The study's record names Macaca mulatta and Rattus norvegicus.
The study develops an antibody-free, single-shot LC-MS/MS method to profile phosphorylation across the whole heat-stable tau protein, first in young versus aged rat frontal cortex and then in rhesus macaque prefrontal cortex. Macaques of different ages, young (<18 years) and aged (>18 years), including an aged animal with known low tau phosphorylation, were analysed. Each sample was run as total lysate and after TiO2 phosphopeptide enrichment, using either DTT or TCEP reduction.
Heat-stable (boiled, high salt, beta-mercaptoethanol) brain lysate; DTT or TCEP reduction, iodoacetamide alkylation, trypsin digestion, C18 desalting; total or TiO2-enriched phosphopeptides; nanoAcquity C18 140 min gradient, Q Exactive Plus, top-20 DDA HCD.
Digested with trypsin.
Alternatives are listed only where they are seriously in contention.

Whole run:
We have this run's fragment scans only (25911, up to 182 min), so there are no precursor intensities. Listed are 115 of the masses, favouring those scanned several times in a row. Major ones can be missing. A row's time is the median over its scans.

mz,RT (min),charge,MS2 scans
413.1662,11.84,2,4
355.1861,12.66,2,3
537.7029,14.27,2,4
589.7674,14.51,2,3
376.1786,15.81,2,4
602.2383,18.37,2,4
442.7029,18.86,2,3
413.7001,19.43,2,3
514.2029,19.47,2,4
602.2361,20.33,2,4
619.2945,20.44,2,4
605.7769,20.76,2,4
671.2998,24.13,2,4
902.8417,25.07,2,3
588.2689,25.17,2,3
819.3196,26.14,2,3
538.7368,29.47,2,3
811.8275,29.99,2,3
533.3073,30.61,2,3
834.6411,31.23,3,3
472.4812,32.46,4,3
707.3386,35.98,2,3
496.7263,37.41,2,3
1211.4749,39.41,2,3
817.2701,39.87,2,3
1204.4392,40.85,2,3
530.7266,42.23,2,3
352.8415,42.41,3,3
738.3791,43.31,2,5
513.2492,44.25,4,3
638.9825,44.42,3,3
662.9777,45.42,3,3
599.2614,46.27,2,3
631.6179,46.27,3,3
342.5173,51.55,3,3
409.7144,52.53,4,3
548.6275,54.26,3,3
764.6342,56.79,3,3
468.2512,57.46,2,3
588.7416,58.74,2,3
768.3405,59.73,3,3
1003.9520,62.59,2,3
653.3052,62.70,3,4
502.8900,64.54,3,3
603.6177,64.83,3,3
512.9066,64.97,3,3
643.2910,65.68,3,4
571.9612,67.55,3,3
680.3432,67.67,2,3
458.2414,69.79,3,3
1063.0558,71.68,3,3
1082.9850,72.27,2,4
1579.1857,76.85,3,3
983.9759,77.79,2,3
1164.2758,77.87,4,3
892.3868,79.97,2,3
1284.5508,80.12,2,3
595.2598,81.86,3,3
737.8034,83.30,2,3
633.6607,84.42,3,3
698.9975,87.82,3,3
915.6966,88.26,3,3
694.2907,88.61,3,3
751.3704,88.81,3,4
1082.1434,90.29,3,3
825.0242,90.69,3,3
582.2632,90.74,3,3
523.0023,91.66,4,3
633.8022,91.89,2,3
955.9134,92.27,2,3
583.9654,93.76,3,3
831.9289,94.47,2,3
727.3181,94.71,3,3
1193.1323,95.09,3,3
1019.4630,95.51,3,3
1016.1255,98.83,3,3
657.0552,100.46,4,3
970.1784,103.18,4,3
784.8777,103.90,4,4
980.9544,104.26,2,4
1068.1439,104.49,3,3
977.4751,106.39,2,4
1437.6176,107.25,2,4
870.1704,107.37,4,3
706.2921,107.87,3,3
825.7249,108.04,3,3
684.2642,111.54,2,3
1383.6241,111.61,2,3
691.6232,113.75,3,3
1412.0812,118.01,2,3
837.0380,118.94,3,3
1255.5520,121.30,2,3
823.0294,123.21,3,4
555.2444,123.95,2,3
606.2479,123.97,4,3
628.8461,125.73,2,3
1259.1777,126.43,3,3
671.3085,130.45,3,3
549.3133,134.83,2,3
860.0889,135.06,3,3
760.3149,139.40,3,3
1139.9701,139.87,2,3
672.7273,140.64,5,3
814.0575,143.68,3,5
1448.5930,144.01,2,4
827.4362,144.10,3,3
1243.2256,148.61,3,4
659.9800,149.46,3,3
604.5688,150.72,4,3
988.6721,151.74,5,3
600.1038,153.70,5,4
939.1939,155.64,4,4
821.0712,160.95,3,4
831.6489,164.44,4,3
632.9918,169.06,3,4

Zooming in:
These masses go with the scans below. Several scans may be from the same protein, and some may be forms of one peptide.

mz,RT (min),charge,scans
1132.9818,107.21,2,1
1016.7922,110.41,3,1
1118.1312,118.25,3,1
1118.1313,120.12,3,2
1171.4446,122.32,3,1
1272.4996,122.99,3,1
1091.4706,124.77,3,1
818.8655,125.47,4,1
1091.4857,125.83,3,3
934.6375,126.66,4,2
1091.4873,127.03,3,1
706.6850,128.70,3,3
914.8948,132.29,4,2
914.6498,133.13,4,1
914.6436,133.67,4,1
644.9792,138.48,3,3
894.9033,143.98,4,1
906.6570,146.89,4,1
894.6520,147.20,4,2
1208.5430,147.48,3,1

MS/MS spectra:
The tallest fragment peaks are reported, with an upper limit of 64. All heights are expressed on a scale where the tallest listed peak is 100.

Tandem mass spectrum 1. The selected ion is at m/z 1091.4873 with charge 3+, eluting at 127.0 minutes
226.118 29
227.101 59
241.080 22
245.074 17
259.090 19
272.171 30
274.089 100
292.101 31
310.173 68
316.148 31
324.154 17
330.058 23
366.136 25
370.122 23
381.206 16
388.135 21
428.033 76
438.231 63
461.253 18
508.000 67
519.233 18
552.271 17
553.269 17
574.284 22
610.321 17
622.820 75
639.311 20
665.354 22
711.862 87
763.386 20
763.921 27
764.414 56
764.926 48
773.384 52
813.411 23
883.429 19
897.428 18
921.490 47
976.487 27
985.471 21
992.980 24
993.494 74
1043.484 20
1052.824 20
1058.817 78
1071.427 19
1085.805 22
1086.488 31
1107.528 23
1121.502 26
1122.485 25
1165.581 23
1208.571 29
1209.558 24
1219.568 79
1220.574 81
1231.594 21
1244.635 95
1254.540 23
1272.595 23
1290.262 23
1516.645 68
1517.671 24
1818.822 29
Suggested sequence: RPDIQYPDATDEDITSHVES[Phospho]EELNGAYK [good]
Explained peaks: 310.173: y2, 381.206: y3, 438.231: y4, 552.271: y5, 610.321: b5, 665.354: y6, 773.384: b6, 985.471: b8, 1058.817: prec-H3PO4^3, 1085.805: prec-NH3^3, 1121.502: y10-H3PO4, 1220.574: y11-H3PO4, 1254.540: b11-H2O, 1272.595: b11, 1516.645: b13

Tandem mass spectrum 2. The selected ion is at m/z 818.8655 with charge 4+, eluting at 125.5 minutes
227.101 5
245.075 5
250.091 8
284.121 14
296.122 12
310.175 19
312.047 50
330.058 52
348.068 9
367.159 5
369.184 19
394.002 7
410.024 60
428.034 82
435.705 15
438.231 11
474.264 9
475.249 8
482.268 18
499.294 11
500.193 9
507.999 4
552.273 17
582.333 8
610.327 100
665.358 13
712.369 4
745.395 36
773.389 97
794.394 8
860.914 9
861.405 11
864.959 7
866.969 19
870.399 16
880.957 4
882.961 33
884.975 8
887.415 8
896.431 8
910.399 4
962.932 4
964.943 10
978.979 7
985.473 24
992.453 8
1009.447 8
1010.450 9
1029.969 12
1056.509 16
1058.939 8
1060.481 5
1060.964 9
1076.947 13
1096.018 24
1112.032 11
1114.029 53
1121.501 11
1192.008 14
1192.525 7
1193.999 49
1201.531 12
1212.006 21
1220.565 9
Same neutral mass as scan 1, at another charge, but 2 min earlier. Shared peaks include that scan's b5, b6, b8, y2, y4, y5 and y6.
Suggested sequence: RPDIQYPDATDEDITSHVES[Phospho]EELNGAYK [good]; or RPDIQYPDATDEDITS[Phospho]HVESEELNGAYK [speculative]
The fragments leave the site open.
Explained peaks under the best match: 284.121: internal PDA, 310.175: y2, 369.184: b3, 438.231: y4, 482.268: b4, 500.193: internal PDATD, 552.273: y5, 582.333: a5, 610.327: b5, 665.358: y6, 745.395: a6, 773.389: b6, 794.394: y7, 887.415: y16-H3PO4^2, 985.473: b8, 992.453: y9-H3PO4, 1009.447: y18-H3PO4^2, 1056.509: b9, 1121.501: y10-H3PO4, 1201.531: y22-H3PO4^2, 1220.565: y11-H3PO4

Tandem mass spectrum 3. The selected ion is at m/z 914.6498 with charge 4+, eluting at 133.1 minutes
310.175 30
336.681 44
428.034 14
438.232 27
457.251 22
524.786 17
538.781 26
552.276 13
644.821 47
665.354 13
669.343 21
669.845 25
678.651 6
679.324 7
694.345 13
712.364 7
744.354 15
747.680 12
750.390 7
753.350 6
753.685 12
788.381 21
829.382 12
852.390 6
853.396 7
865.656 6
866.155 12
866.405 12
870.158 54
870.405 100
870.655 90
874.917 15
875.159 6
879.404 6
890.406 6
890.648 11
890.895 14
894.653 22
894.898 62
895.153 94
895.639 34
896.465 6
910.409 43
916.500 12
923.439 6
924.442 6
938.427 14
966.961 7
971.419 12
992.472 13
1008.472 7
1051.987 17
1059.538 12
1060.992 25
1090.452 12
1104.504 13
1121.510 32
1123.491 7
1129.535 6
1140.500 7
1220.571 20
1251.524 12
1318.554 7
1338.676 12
Compared with scan 1, the neutral mass is about 383.13 Da heavier. Shared peaks include scan 1's y2, y4, y5 and y6.
Suggested sequence: FRRPDIQYPDATDEDIT[Phospho]SHVES[Phospho]EELNGAYK [fair]; or FRRPDIQYPDATDEDITS[Phospho]HVES[Phospho]EELNGAYK [speculative]
The fragments leave the site open.
Explained peaks under the best match: 310.175: y2, 336.681: b5^2, 438.232: y4, 457.251: b7^2, 538.781: b8^2, 552.276: y5, 644.821: b10^2, 665.354: y6, 679.324: y12-H3PO4^2, 788.381: b13^2, 896.465: b7-NH3, 910.409: b15^2, 923.439: y8, 924.442: y8+i, 966.961: b16^2, 992.472: y9-H3PO4, 1008.472: b17-H3PO4^2, 1051.987: b18-H3PO4^2, 1059.538: b8-NH3, 1090.452: y9, 1121.510: y10-H3PO4, 1220.571: y11-H3PO4, 1318.554: y11

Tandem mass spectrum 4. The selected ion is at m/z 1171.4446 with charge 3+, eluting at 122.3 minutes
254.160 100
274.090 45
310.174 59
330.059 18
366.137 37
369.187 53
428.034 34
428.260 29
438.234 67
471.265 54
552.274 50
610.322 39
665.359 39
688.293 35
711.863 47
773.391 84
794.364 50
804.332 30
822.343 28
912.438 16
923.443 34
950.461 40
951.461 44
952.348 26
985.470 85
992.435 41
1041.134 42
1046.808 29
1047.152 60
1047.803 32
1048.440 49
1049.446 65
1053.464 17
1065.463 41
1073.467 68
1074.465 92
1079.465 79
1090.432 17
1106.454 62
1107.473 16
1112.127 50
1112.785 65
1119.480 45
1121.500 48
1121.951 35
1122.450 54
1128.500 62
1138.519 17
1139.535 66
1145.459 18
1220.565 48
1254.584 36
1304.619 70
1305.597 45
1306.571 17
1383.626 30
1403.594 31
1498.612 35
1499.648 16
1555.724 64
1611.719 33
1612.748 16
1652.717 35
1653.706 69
Against scan 1, this peptide measures about 239.87 Da heavier. Recurring here: scan 1's b5, b6, b8, y2, y4, y5 and y6.
Suggested sequence: RPDIQYPDAT[Phospho]DEDIT[Phospho]S[Phospho]HVES[Phospho]EELNGAYK [good]
Explained peaks: 254.160: b2, 310.174: y2, 369.187: b3, 438.234: y4, 552.274: y5, 610.322: b5, 665.359: y6, 773.391: b6, 923.443: y8, 985.470: b8, 1090.432: y9, 1121.500: y10-H3PO4, 1139.535: b10-H3PO4, 1220.565: y11-H3PO4, 1254.584: b11-H3PO4, 1383.626: b12-H3PO4, 1611.719: b14-H3PO4

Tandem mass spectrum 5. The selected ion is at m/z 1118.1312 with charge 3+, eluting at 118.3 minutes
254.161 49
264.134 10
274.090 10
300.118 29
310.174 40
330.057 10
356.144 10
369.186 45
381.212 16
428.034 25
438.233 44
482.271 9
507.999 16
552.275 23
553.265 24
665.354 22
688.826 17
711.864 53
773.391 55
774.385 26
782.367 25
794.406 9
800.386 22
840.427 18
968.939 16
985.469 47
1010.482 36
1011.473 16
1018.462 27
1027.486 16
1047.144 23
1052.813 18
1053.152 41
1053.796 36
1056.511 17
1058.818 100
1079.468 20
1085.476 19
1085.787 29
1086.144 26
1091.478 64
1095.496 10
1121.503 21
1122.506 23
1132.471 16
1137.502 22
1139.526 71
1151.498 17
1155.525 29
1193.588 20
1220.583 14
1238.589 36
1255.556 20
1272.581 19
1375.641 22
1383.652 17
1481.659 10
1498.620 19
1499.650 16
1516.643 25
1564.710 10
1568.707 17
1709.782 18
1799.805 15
Against scan 1, this peptide measures about 79.93 Da heavier. Recurring here: scan 1's b8, b11, b13, y2, y3, y4, y5 and y6.
Suggested sequence: RPDIQYPDATDEDIT[Phospho]S[Phospho]HVESEELNGAYK [fair]; or RPDIQYPDATDEDITS[Phospho]HVES[Phospho]EELNGAYK [speculative]; or RPDIQYPDATDEDIT[Phospho]SHVES[Phospho]EELNGAYK [speculative]
The fragments leave the site open.
Explained peaks under the best match: 254.161: b2, 310.174: y2, 369.186: b3, 381.212: y3, 438.233: y4, 482.271: b4, 552.275: y5, 665.354: y6, 773.391: b6, 794.406: y7, 985.469: b8, 1010.482: y9, 1056.511: b9, 1085.476: prec-H3PO4^3, 1121.503: y10-H2O, 1122.506: y10-NH3, 1139.526: y10, 1220.583: y11-H2O, 1238.589: y11, 1255.556: b11-NH3, 1272.581: b11, 1375.641: y12, 1498.620: b13-H2O, 1516.643: b13

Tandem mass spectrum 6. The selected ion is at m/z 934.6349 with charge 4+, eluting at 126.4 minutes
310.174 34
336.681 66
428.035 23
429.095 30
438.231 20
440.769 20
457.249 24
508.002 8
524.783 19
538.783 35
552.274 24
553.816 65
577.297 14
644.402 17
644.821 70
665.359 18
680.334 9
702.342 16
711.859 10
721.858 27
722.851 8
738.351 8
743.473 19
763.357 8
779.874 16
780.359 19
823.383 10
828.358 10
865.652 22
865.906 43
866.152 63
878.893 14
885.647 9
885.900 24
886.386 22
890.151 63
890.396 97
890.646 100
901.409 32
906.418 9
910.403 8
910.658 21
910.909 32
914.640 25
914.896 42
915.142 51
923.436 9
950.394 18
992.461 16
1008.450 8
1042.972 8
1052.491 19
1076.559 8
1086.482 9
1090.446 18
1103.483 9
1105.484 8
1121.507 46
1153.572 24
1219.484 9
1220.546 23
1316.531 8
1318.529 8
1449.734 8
Against scan 4, this peptide measures about 223.20 Da heavier. The peaks in common include scan 4's y2, y4, y5, y6, y8 and y9.
Suggested sequence: FRRPDIQYPDAT[Phospho]DEDITS[Phospho]HVES[Phospho]EELNGAYK [fair]; or FRRPDIQYPDAT[Phospho]DEDIT[Phospho]SHVES[Phospho]EELNGAYK [speculative]
The fragments leave the site open.
Explained peaks under the best match: 310.174: y2, 336.681: b5^2, 438.231: y4, 457.249: b7^2, 538.783: b8^2, 552.274: y5, 644.821: b10^2, 665.359: y6, 680.334: b11^2, 721.858: b12-H3PO4^2, 828.358: b13^2, 901.409: b15-H3PO4^2, 906.418: y8-NH3, 923.436: y8, 950.394: b15^2, 992.461: y9-H3PO4, 1076.559: b8, 1090.446: y9, 1121.507: y10-H3PO4, 1219.484: y10

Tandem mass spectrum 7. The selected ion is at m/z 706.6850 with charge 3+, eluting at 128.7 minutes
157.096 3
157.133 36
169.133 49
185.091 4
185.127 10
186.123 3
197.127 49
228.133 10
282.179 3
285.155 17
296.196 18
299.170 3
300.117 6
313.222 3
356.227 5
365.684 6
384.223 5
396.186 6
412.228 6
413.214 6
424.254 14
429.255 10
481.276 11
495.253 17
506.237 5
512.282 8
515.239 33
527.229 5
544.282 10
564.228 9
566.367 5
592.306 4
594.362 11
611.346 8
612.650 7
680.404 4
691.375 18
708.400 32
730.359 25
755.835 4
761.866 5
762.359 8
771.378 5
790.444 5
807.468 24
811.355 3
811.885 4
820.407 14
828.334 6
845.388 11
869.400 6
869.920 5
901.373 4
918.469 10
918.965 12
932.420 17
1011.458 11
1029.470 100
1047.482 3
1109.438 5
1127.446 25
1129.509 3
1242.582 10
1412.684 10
Suggested sequence: AIPVVQGLNVPSDWDS[Phospho]RGK [firm]
Explained peaks: 157.096: internal PS-CO, 157.133: a2, 169.133: internal PV-CO, 185.091: internal PS, 185.127: b2, 186.123: y2-H2O, 197.127: internal PV, 228.133: internal VQ, 282.179: b3, 285.155: internal VQG, 296.196: internal PVV, 299.170: internal QGL, 300.117: internal PSD, 365.684: y6-H3PO4^2, 384.223: internal VVQG, 413.214: internal QGLN, 424.254: internal PVVQ, 429.255: y4-H3PO4, 481.276: internal PVVQG, 515.239: y9-H3PO4^2, 527.229: y4, 544.282: y5-H3PO4, 564.228: y9^2, 594.362: internal PVVQGL, 730.359: y6-H3PO4, 755.835: y13^2, 811.355: y14-NH3^2, 820.407: y15-H3PO4^2, 828.334: y6, 845.388: y7-H3PO4, 869.400: y15^2, 918.469: y17-H3PO4^2, 918.965: y17-H3PO4^2+i, 932.420: y8-H3PO4, 1029.470: y9-H3PO4, 1109.438: y9-H2O, 1127.446: y9, 1242.582: y11-H3PO4, 1412.684: y13-H3PO4

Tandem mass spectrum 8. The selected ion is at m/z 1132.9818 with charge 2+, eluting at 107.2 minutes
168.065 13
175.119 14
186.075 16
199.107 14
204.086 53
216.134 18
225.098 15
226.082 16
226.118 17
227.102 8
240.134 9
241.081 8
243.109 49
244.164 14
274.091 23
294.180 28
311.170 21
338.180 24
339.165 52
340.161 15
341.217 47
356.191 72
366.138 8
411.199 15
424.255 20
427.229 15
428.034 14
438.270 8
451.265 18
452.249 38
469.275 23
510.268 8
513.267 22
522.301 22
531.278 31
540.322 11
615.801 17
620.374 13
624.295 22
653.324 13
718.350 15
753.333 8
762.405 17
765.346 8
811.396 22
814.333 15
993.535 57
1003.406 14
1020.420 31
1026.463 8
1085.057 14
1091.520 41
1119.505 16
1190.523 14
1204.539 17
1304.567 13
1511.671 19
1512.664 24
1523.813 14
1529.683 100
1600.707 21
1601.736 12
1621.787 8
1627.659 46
Suggested sequence: QNLLAPQNAVS[Phospho]S[Phospho]EETNDFK [good]
Explained peaks: 225.098: b2-H2O, 226.082: b2-NH3, 243.109: b2, 294.180: y2, 338.180: b3-H2O, 339.165: b3-NH3, 340.161: internal PQN, 341.217: internal NLL, 356.191: b3, 411.199: internal APQN, 451.265: b4-H2O, 452.249: b4-NH3, 469.275: b4, 510.268: internal PQNAV, 522.301: b5-H2O, 624.295: y5, 753.333: y6, 814.333: y14-H3PO4^2, 1003.406: y17-NH3^2, 1627.659: y14-H3PO4

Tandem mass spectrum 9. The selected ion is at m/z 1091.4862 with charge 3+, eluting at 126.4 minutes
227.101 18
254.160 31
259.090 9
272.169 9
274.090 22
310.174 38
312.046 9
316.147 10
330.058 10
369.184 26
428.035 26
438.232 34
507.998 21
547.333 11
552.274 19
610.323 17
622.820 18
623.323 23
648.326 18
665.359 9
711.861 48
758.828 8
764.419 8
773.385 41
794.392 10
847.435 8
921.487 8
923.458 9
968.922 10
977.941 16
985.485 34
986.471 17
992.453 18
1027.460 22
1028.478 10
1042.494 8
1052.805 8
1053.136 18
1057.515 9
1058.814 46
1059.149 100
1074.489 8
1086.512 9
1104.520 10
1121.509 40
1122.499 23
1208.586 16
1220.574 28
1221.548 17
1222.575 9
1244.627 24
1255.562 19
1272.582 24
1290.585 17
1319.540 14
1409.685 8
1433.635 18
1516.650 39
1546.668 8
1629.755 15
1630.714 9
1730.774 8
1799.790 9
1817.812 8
Same precursor as scan 1. Shared peaks include scan 1's b6, b8, b11, b13, y2, y4, y5 and y6.
Suggested sequence: RPDIQYPDATDEDITSHVES[Phospho]EELNGAYK [firm]
Explained peaks: 254.160: b2, 259.090: internal EE, 310.174: y2, 369.184: b3, 438.232: y4, 552.274: y5, 610.323: b5, 648.326: y6-NH3, 665.359: y6, 758.828: b13^2, 773.385: b6, 794.392: y7, 923.458: y8, 968.922: b17-H2O^2, 977.941: b17^2, 985.485: b8, 992.453: y9-H3PO4, 1027.460: b18^2, 1058.814: prec-H3PO4^3, 1059.149: prec-H3PO4^3+i, 1121.509: y10-H3PO4, 1220.574: y11-H3PO4, 1255.562: b11-NH3, 1272.582: b11, 1516.650: b13, 1629.755: b14, 1730.774: b15, 1799.790: b16-H2O, 1817.812: b16

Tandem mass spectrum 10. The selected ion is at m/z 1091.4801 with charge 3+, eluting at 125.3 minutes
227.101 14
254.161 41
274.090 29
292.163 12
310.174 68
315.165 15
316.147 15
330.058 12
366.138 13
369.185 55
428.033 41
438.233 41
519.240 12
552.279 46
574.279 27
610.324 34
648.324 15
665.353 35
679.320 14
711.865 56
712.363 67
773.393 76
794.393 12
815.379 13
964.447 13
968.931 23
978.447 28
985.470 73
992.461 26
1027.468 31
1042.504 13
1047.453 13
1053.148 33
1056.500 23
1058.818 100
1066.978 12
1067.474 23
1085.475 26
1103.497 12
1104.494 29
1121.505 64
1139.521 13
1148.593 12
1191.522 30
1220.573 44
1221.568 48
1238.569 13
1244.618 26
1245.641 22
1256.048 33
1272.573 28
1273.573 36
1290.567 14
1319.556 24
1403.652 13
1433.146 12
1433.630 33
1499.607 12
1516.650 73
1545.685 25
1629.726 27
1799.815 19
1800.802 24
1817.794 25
Same neutral mass as scan 2, at another charge and at about the same time. Recurring here: scan 2's b6, b8, b9, y2, y4, y5, y6 and y7.
Suggested sequence: RPDIQYPDATDEDITSHVES[Phospho]EELNGAYK [firm]
Explained peaks: 254.161: b2, 292.163: y2-H2O, 310.174: y2, 369.185: b3, 438.233: y4, 552.279: y5, 610.324: b5, 648.324: y6-NH3, 665.353: y6, 679.320: y12-H3PO4^2, 773.393: b6, 794.393: y7, 815.379: b14^2, 968.931: b17-H2O^2, 985.470: b8, 992.461: y9-H3PO4, 1027.468: b18^2, 1056.500: b9, 1058.818: prec-H3PO4^3, 1085.475: prec-H2O^3, 1121.505: y10-H3PO4, 1139.521: b10-H2O, 1220.573: y11-H3PO4, 1221.568: y11-H3PO4+i, 1272.573: b11, 1273.573: b11+i, 1403.652: y25-H3PO4^2, 1433.146: b26-H3PO4^2, 1499.607: b13-NH3, 1516.650: b13, 1545.685: y14-H3PO4, 1629.726: b14, 1799.815: b16-H2O, 1800.802: b16-NH3, 1817.794: b16

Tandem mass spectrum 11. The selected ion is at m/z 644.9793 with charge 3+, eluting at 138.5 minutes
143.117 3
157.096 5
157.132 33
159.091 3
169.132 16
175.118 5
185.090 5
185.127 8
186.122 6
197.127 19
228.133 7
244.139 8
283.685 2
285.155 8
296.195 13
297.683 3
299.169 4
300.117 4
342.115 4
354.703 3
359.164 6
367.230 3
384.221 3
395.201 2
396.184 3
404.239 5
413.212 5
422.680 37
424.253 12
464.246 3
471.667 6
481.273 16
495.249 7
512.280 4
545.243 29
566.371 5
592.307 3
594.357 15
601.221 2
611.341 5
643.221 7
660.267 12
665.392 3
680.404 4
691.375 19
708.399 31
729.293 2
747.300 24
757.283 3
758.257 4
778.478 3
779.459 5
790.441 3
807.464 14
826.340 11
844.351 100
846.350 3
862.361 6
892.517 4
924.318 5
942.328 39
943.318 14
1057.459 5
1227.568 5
Relative to scan 7, this peptide measures about 185.12 Da lighter. Recurring here: that scan's b2. Shifted by that mass, divided by the ion's charge: that scan's y4 to 342.115 (y2 here), y6 to 643.221 (y4 here), y9 to 942.328 (y7 here), y9^2 to 471.667 (y7^2 here).
Suggested sequence: AIPVVQGLNVPSDWDS[Phospho]R [firm]
Explained peaks: 157.096: internal PS-CO, 157.132: a2, 159.091: imm W, 169.132: internal PV-CO, 175.118: y1, 185.090: internal PS, 185.127: b2, 197.127: internal PV, 228.133: internal VQ, 244.139: y2-H3PO4, 285.155: internal VQG, 296.195: internal PVV, 299.169: internal QGL, 300.117: internal PSD, 342.115: y2, 359.164: y3-H3PO4, 384.221: internal VVQG, 413.212: internal QGLN, 422.680: y7-H3PO4^2, 424.253: internal PVVQ, 471.667: y7^2, 481.273: internal PVVQG, 545.243: y4-H3PO4, 594.357: internal PVVQGL, 601.221: internal PSDWD, 643.221: y4, 660.267: y5-H3PO4, 665.392: b7, 747.300: y6-H3PO4, 778.478: b8, 844.351: y7-H3PO4, 892.517: b9, 924.318: y7-H2O, 942.328: y7, 1057.459: y9-H3PO4, 1227.568: y11-H3PO4

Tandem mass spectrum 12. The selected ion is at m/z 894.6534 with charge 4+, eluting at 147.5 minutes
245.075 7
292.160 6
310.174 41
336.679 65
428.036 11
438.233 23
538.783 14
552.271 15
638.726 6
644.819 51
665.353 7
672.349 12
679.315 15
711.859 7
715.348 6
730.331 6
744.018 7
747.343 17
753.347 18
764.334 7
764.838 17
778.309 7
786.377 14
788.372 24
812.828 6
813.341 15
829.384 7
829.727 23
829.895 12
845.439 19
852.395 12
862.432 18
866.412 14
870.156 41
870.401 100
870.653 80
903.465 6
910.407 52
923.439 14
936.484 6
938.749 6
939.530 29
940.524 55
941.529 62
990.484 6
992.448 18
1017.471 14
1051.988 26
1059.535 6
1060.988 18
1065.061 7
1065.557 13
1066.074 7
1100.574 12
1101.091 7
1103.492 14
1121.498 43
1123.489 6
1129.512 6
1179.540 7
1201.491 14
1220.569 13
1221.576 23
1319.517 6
Against scan 4, this peptide measures about 63.27 Da heavier. The peaks in common include scan 4's y2, y4, y5, y6 and y8.
Suggested sequence: FRRPDIQYPDATDEDITSHVES[Phospho]EELNGAYK [firm]
Explained peaks: 245.075: internal DE, 292.160: y2-H2O, 310.174: y2, 336.679: b5^2, 438.233: y4, 538.783: b8^2, 552.271: y5, 644.819: b10^2, 665.353: y6, 672.349: b5, 679.315: y12-H3PO4^2, 753.347: b19^3, 786.377: b20^3, 788.372: b13^2, 813.341: y14-H2O^2, 829.384: b21^3, 829.895: y15-H3PO4^2, 870.156: prec-H3PO4^4, 870.401: prec-H3PO4^4+i, 870.653: prec-H3PO4^4+2i, 910.407: b15^2, 923.439: y8, 992.448: y9-H3PO4, 1017.471: b17^2, 1051.988: b18-H2O^2, 1059.535: b8-NH3, 1060.988: b18^2, 1121.498: y10-H3PO4, 1129.512: b19^2, 1220.569: y11-H3PO4

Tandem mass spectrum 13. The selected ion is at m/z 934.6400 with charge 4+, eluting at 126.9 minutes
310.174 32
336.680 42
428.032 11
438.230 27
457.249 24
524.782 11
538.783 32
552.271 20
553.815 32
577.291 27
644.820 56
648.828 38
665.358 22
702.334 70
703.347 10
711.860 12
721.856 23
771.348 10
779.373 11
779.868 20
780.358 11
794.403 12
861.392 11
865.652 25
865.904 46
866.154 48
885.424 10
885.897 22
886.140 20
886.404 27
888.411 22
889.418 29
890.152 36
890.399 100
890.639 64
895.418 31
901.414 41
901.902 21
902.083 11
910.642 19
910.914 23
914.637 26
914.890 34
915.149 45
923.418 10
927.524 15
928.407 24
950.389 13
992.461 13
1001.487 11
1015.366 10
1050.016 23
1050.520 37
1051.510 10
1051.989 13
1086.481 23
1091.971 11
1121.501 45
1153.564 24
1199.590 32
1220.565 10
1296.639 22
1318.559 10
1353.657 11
Against scan 12, the neutral mass is about 159.95 Da heavier. Recurring here: that scan's b5^2, b8^2, b10^2, y2, y4, y5 and y6.
Suggested sequence: FRRPDIQYPDAT[Phospho]DEDITS[Phospho]HVES[Phospho]EELNGAYK [fair]; or FRRPDIQYPDAT[Phospho]DEDIT[Phospho]SHVES[Phospho]EELNGAYK [speculative]
The fragments leave the site open.
Explained peaks under the best match: 310.174: y2, 336.680: b5^2, 438.230: y4, 457.249: b7^2, 538.783: b8^2, 552.271: y5, 644.820: b10^2, 665.358: y6, 721.856: b12-H3PO4^2, 779.373: b13-H3PO4^2, 779.868: b13-H3PO4^2+i, 794.403: y7, 901.414: b15-H3PO4^2, 950.389: b15^2, 992.461: y9-H3PO4, 1091.971: b18-H3PO4^2, 1121.501: y10-H3PO4, 1220.565: y11-H3PO4, 1318.559: y11

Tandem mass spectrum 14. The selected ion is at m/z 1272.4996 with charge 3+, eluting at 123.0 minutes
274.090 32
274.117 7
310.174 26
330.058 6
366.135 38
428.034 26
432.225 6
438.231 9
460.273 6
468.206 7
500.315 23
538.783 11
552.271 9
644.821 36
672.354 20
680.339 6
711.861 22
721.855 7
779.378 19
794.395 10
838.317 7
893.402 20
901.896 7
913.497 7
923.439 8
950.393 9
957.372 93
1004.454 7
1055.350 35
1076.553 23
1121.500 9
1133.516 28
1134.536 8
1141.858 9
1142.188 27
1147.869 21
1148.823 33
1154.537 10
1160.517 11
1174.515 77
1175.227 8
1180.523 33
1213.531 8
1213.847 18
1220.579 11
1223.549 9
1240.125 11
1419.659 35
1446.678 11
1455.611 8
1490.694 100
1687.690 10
Relative to scan 12, the neutral mass is about 239.89 Da heavier. Shared peaks include that scan's b5, b8^2, b10^2, y2, y4, y5 and y8.
Suggested sequence: FRRPDIQYPDAT[Phospho]DEDIT[Phospho]S[Phospho]HVES[Phospho]EELNGAYK [firm]
Explained peaks: 310.174: y2, 438.231: y4, 460.273: b3, 538.783: b8^2, 552.271: y5, 644.821: b10^2, 672.354: b5, 680.339: b11^2, 721.855: b12-H3PO4^2, 779.378: b13-H3PO4^2, 794.395: y7, 913.497: b7, 923.439: y8, 950.393: b15^2, 1076.553: b8, 1121.500: y10-H3PO4, 1220.579: y11-H3PO4, 1455.611: y12

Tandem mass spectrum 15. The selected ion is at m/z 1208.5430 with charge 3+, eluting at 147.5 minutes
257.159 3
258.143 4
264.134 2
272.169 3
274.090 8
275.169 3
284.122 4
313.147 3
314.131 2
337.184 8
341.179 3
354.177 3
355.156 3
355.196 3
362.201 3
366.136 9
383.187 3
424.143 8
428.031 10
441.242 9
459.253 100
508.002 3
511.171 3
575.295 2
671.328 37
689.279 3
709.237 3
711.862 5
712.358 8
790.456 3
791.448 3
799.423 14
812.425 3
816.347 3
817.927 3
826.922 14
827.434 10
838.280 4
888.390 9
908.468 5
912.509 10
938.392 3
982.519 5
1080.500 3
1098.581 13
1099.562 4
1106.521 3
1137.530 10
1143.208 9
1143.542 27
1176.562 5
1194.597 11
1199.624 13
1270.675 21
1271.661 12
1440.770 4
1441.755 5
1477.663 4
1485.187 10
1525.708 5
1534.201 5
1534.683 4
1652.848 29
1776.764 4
Suggested sequence: [Gln->pyro-Glu]-QADS[Phospho]GSS[Phospho]EEKQLYNKYPDAVATWLKPDPSQK [tentative]; or [Gln->pyro-Glu]-QADSGS[Phospho]S[Phospho]EEKQLYNKYPDAVATWLKPDPSQK [speculative]; or [Gln->pyro-Glu]-QADS[Phospho]GSSEEKQLY[Phospho]NKYPDAVATWLKPDPSQK [speculative]; or [Gln->pyro-Glu]-QADSGS[Phospho]SEEKQLY[Phospho]NKYPDAVATWLKPDPSQK [speculative]
The fragments leave the site open.
Explained peaks under the best match: 257.159: y2-H2O, 258.143: y2-NH3, 275.169: y2, 284.122: internal PDA, 313.147: internal PSQ, 341.179: internal KPD, 362.201: y3, 383.187: internal PDAV, 424.143: b5-H3PO4, 441.242: y4-H2O, 459.253: y4, 511.171: b6-H3PO4, 671.328: y6, 799.423: y7, 817.927: y15-H2O^2, 826.922: y15^2, 908.468: y16^2, 912.509: y8, 1098.581: y9, 1199.624: y10, 1270.675: y11, 1440.770: y13, 1534.201: b27-H3PO4^2, 1652.848: y15

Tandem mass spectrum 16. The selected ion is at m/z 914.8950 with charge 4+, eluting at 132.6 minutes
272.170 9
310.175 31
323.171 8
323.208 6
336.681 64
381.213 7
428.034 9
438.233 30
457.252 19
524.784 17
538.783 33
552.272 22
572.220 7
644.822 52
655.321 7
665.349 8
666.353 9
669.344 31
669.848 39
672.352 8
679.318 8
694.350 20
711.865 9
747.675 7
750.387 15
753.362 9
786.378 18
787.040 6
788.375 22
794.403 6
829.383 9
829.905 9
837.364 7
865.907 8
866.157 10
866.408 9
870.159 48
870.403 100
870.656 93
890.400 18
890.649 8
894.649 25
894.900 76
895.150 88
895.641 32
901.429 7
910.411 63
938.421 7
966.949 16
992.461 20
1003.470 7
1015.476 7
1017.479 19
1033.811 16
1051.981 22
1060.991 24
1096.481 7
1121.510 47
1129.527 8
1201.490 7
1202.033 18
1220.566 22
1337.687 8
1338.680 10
Suggested sequence: FRRPDIQYPDATDEDITS[Phospho]HVES[Phospho]EELNGAYK picked at isotope +1 [good]; or FRRPDIQYPDATDEDIT[Phospho]SHVES[Phospho]EELNGAYK picked at isotope +1 [speculative]
The fragments leave the site open.
Explained peaks under the best match: 310.175: y2, 336.681: b5^2, 381.213: y3, 438.233: y4, 457.252: b7^2, 538.783: b8^2, 552.272: y5, 644.822: b10^2, 655.321: b5-NH3, 665.349: y6, 666.353: y6+i, 672.352: b5, 679.318: y12-H3PO4^2, 788.375: b13^2, 794.403: y7, 910.411: b15^2, 966.949: b16^2, 992.461: y9-H3PO4, 1017.479: b17^2, 1051.981: b18-H3PO4^2, 1121.510: y10-H3PO4, 1220.566: y11-H3PO4

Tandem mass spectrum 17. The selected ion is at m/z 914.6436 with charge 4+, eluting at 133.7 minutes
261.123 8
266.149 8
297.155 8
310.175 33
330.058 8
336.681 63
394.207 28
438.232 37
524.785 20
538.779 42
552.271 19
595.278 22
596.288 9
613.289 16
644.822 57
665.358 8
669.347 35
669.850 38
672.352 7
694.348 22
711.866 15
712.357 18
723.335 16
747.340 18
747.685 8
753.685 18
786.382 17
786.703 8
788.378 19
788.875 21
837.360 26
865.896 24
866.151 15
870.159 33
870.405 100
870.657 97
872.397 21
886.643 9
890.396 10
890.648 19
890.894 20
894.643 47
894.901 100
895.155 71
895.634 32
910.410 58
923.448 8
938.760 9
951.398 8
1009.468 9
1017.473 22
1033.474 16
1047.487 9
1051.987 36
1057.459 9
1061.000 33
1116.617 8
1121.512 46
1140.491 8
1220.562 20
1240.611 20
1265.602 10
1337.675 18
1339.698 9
Against scan 12, the neutral mass is about 79.96 Da heavier. Recurring here: that scan's b13^2, b15^2, b17^2, y2, y4, y5, y6 and y8.
Suggested sequence: FRRPDIQYPDATDEDITS[Phospho]HVES[Phospho]EELNGAYK [fair]; or FRRPDIQYPDATDEDIT[Phospho]SHVES[Phospho]EELNGAYK [speculative]
The fragments leave the site open.
Explained peaks under the best match: 310.175: y2, 336.681: b5^2, 438.232: y4, 538.779: b8^2, 552.271: y5, 644.822: b10^2, 665.358: y6, 672.352: b5, 788.378: b13^2, 788.875: b13^2+i, 910.410: b15^2, 923.448: y8, 1017.473: b17^2, 1051.987: b18-H3PO4^2, 1121.512: y10-H3PO4, 1220.562: y11-H3PO4

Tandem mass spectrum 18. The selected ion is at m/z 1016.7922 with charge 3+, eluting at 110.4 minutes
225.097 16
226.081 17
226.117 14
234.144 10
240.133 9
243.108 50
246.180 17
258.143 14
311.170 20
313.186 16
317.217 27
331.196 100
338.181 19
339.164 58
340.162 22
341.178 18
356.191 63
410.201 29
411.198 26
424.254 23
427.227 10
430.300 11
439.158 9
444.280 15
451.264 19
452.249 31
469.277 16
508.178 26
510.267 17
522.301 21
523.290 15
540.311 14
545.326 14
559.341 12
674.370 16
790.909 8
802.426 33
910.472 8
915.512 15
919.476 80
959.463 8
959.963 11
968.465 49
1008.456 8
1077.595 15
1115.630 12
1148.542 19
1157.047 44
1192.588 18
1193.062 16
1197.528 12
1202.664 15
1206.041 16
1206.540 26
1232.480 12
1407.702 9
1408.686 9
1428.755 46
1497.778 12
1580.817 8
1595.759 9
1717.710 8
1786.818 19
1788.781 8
Relative to scan 8, the neutral mass is about 783.41 Da heavier. Recurring here: scan 8's b2, b3 and b4. Moved by the same mass: scan 8's y2 to 1077.595 (y9 here), y5 to 1407.702 (y12 here).
Suggested sequence: QNLLAPQNAVS[Phospho]S[Phospho]EETNDFKQETLPSK [good]
Explained peaks: 225.097: b2-H2O, 226.081: b2-NH3, 226.117: internal PQ, 234.144: y2, 243.108: b2, 313.186: y3-H2O, 331.196: y3, 338.181: b3-H2O, 339.164: b3-NH3, 340.162: internal PQN, 356.191: b3, 411.198: internal APQN, 444.280: y4, 451.264: b4-H2O, 452.249: b4-NH3, 469.277: b4, 510.267: internal PQNAV, 522.301: b5-H2O, 523.290: b5-NH3, 540.311: b5, 545.326: y5, 674.370: y6, 802.426: y7, 1077.595: y9, 1206.041: y21-H3PO4^2, 1206.540: y21-H3PO4^2+i, 1407.702: y12

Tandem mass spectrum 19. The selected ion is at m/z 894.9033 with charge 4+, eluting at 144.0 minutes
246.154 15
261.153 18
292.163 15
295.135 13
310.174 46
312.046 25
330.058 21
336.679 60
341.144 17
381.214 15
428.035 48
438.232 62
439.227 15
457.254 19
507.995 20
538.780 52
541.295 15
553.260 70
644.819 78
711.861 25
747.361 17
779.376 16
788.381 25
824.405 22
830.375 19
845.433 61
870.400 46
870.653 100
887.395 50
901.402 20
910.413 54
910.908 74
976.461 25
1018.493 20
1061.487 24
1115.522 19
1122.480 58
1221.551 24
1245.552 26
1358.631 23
Compared with scan 12, the neutral mass is about 1.00 Da heavier. The peaks in common include that scan's b5^2, b8^2, b10^2, b13^2, b15^2, y2 and y4. Moved by the same mass: that scan's y5 to 553.260.
Suggested sequence: FRRPDIQYPDATDEDIT[Phospho]SHVESEELN[Deamidated]GAYK [good]
Explained peaks: 292.163: y2-H2O, 310.174: y2, 336.679: b5^2, 381.214: y3, 438.232: y4, 457.254: b7^2, 538.780: b8^2, 553.260: y5, 644.819: b10^2, 779.376: b13-H2O^2, 788.381: b13^2, 870.400: prec-H3PO4^4, 870.653: prec-H3PO4^4+i, 901.402: b15-H2O^2, 910.413: b15^2, 910.908: b15^2+i, 1122.480: y10-H2O, 1221.551: y11-H2O, 1358.631: y12-H2O

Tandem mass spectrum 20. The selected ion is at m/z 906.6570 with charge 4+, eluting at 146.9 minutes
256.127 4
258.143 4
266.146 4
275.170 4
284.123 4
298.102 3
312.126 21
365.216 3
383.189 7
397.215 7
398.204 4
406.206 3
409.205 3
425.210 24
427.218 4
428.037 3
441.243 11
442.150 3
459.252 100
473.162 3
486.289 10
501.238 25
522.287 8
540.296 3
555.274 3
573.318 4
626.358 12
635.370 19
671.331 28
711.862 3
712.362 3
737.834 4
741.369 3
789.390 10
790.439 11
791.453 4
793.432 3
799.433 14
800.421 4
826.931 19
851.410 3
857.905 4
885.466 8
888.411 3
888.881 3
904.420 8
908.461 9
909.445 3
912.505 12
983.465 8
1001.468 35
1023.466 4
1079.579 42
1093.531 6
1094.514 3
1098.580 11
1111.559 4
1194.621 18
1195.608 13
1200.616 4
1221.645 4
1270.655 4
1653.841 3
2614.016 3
Suggested sequence: [Gln->pyro-Glu]-QADSGS[Phospho]S[Phospho]EEKQLYNKYPDAVATWLKPDPSQK [tentative]; or [Gln->pyro-Glu]-QADSGS[Phospho]SEEKQLY[Phospho]NKYPDAVATWLKPDPSQK [speculative]; or [Gln->pyro-Glu]-QADSGSS[Phospho]EEKQLY[Phospho]NKYPDAVATWLKPDPSQK [speculative]; or [Gln->pyro-Glu]-QADS[Phospho]GSS[Phospho]EEKQLYNKYPDAVATWLKPDPSQK [speculative]
The fragments leave the site open.
Explained peaks under the best match: 258.143: y2-NH3, 275.170: y2, 284.123: internal PDA, 298.102: b3, 383.189: internal PDAV, 406.206: internal YNK, 441.243: y4-H2O, 442.150: b5, 459.252: y4, 555.274: internal PDAVAT, 671.331: y6, 799.433: y7, 826.931: y15^2, 908.461: y16^2, 912.505: y8, 1098.580: y9, 1270.655: y11

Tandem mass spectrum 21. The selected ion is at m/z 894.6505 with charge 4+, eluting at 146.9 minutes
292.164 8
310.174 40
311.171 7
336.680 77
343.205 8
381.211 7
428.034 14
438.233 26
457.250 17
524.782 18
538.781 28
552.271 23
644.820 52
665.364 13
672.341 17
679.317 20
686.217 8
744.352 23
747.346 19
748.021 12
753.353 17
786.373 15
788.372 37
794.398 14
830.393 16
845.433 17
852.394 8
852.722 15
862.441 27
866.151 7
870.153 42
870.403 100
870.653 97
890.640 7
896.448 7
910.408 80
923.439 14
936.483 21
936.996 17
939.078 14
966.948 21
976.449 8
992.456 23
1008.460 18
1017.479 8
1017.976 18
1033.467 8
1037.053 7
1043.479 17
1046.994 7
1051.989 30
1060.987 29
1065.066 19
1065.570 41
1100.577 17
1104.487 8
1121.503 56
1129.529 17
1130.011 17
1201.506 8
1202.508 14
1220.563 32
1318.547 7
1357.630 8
The same precursor as scan 12. Recurring here: that scan's b19^2, b19^3, b20^3, y2, y4, y5, y6 and y8.
Suggested sequence: FRRPDIQYPDATDEDITSHVES[Phospho]EELNGAYK [firm]
Explained peaks: 292.164: y2-H2O, 310.174: y2, 336.680: b5^2, 381.211: y3, 438.233: y4, 457.250: b7^2, 538.781: b8^2, 552.271: y5, 644.820: b10^2, 665.364: y6, 679.317: y12-H3PO4^2, 753.353: b19^3, 786.373: b20^3, 788.372: b13^2, 794.398: y7, 870.153: prec-H3PO4^4, 870.403: prec-H3PO4^4+i, 870.653: prec-H3PO4^4+2i, 910.408: b15^2, 923.439: y8, 966.948: b16^2, 992.456: y9-H3PO4, 1008.460: b17-H2O^2, 1017.479: b17^2, 1017.976: b17^2+i, 1051.989: b18-H2O^2, 1060.987: b18^2, 1121.503: y10-H3PO4, 1129.529: b19^2, 1220.563: y11-H3PO4, 1318.547: y11, 1357.630: y12-H3PO4

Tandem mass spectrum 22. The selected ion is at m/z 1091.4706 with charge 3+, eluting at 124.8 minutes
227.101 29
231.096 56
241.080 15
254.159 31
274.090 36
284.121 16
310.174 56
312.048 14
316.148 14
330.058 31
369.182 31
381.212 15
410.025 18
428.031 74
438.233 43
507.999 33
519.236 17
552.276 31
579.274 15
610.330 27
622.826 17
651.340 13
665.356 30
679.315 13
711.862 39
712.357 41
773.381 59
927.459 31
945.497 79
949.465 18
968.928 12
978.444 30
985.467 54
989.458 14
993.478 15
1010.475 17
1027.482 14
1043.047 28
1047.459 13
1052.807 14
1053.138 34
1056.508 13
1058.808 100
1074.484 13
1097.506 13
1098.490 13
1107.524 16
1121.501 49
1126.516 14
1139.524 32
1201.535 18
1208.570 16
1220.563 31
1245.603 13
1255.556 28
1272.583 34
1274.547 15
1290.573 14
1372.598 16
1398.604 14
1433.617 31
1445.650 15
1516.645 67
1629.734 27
The same precursor as scan 10. A modification may sit on another residue here, which would move the fragments between the two sites. Recurring here: that scan's b9, b11, b13, b14, y2, y4, y5 and y6.
Suggested sequence: RPDIQYPDATDEDITS[Phospho]HVESEELNGAYK [tentative]; or RPDIQYPDATDEDITSHVES[Phospho]EELNGAYK [speculative]; or RPDIQYPDATDEDIT[Phospho]SHVESEELNGAYK [speculative]
The fragments leave the site open.
Explained peaks under the best match: 254.159: b2, 284.121: internal PDA, 310.174: y2, 316.148: internal VES, 369.182: b3, 381.212: y3, 438.233: y4, 552.276: y5, 579.274: b10^2, 610.330: b5, 665.356: y6, 679.315: y12-H2O^2, 773.381: b6, 968.928: b17-H3PO4^2, 985.467: b8, 1010.475: y9, 1056.508: b9, 1058.808: prec-H3PO4^3, 1121.501: y10-H2O, 1126.516: b20-H3PO4^2, 1139.524: y10, 1201.535: y22-H3PO4^2, 1220.563: y11-H2O, 1255.556: b11-NH3, 1272.583: b11, 1516.645: b13, 1629.734: b14

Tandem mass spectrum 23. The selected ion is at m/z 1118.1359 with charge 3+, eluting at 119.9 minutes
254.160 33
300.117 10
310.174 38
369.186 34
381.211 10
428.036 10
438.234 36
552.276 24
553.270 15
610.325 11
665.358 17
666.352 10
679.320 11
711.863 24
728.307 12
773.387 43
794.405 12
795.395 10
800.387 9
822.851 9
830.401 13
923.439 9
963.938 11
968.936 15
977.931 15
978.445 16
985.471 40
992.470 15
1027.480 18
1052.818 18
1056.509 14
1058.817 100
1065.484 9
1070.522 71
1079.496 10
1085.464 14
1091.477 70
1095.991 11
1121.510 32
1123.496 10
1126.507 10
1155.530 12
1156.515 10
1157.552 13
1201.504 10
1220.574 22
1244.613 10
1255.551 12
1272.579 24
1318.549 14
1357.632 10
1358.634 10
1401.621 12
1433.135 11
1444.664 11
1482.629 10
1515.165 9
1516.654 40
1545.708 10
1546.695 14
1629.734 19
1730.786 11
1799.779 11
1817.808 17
Relative to scan 1, the neutral mass is about 79.95 Da heavier. The peaks in common include scan 1's b8, b11, b13, y2, y3, y4, y5 and y6.
Suggested sequence: RPDIQYPDATDEDIT[Phospho]SHVES[Phospho]EELNGAYK [tentative]; or RPDIQYPDATDEDITS[Phospho]HVES[Phospho]EELNGAYK [tentative]
The fragments leave the site open.
Explained peaks under the best match: 254.160: b2, 310.174: y2, 369.186: b3, 381.211: y3, 438.234: y4, 552.276: y5, 610.325: b5, 665.358: y6, 679.320: y12-H3PO4^2, 728.307: y12^2, 773.387: b6, 794.405: y7, 923.439: y8, 968.936: b17-H3PO4^2, 985.471: b8, 992.470: y9-H3PO4, 1056.509: b9, 1085.464: prec-H3PO4^3, 1121.510: y10-H3PO4, 1157.552: b10, 1220.574: y11-H3PO4, 1255.551: b11-NH3, 1272.579: b11, 1318.549: y11, 1357.632: y12-H3PO4, 1358.634: y12-H3PO4+i, 1401.621: b12, 1444.664: y13-H3PO4, 1516.654: b13, 1629.734: b14

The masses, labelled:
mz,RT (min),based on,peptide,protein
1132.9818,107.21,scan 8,QNLLAPQNAVS[Phospho]S[Phospho]EETNDFK,SPP1
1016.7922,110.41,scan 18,QNLLAPQNAVS[Phospho]S[Phospho]EETNDFKQETLPSK,SPP1
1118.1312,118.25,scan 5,RPDIQYPDATDEDIT[Phospho]S[Phospho]HVESEELNGAYK (site uncertain),SPP1
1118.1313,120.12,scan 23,RPDIQYPDATDEDIT[Phospho]SHVES[Phospho]EELNGAYK (site uncertain),SPP1
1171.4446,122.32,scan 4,RPDIQYPDAT[Phospho]DEDIT[Phospho]S[Phospho]HVES[Phospho]EELNGAYK,SPP1
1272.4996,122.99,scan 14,FRRPDIQYPDAT[Phospho]DEDIT[Phospho]S[Phospho]HVES[Phospho]EELNGAYK,SPP1
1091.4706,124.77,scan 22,RPDIQYPDATDEDITS[Phospho]HVESEELNGAYK (site uncertain),SPP1
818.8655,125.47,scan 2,RPDIQYPDATDEDITSHVES[Phospho]EELNGAYK (site uncertain),SPP1
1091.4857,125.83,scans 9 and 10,RPDIQYPDATDEDITSHVES[Phospho]EELNGAYK,SPP1
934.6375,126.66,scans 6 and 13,FRRPDIQYPDAT[Phospho]DEDITS[Phospho]HVES[Phospho]EELNGAYK (site uncertain),SPP1
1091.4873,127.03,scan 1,RPDIQYPDATDEDITSHVES[Phospho]EELNGAYK,SPP1
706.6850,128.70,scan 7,AIPVVQGLNVPSDWDS[Phospho]RGK,SPP1
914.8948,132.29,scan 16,FRRPDIQYPDATDEDITS[Phospho]HVES[Phospho]EELNGAYK picked at isotope +1 (site uncertain),SPP1
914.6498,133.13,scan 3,FRRPDIQYPDATDEDIT[Phospho]SHVES[Phospho]EELNGAYK (site uncertain),SPP1
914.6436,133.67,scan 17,FRRPDIQYPDATDEDITS[Phospho]HVES[Phospho]EELNGAYK (site uncertain),SPP1
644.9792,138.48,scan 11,AIPVVQGLNVPSDWDS[Phospho]R,SPP1
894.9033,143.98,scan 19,FRRPDIQYPDATDEDIT[Phospho]SHVESEELN[Deamidated]GAYK,SPP1
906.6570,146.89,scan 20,[Gln->pyro-Glu]-QADSGS[Phospho]S[Phospho]EEKQLYNKYPDAVATWLKPDPSQK (only a guess),"SPP1, if the peptide is right"
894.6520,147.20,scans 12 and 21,FRRPDIQYPDATDEDITSHVES[Phospho]EELNGAYK,SPP1
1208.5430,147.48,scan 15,[Gln->pyro-Glu]-QADS[Phospho]GSS[Phospho]EEKQLYNKYPDAVATWLKPDPSQK (only a guess),"SPP1, if the peptide is right"

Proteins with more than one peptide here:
- Scans 1, 2, 3, 4, 5, 6, 7, 8, 9, 10, 11, 12, 13, 14, 16, 17, 18, 19, 21, 22 and 23: 6 peptides of Osteopontin isoform a (SPP1, F7F5M6). These scans cover residues 52-77 and 174-222 of its 314 residues. Scans 15 and 20 may belong here too.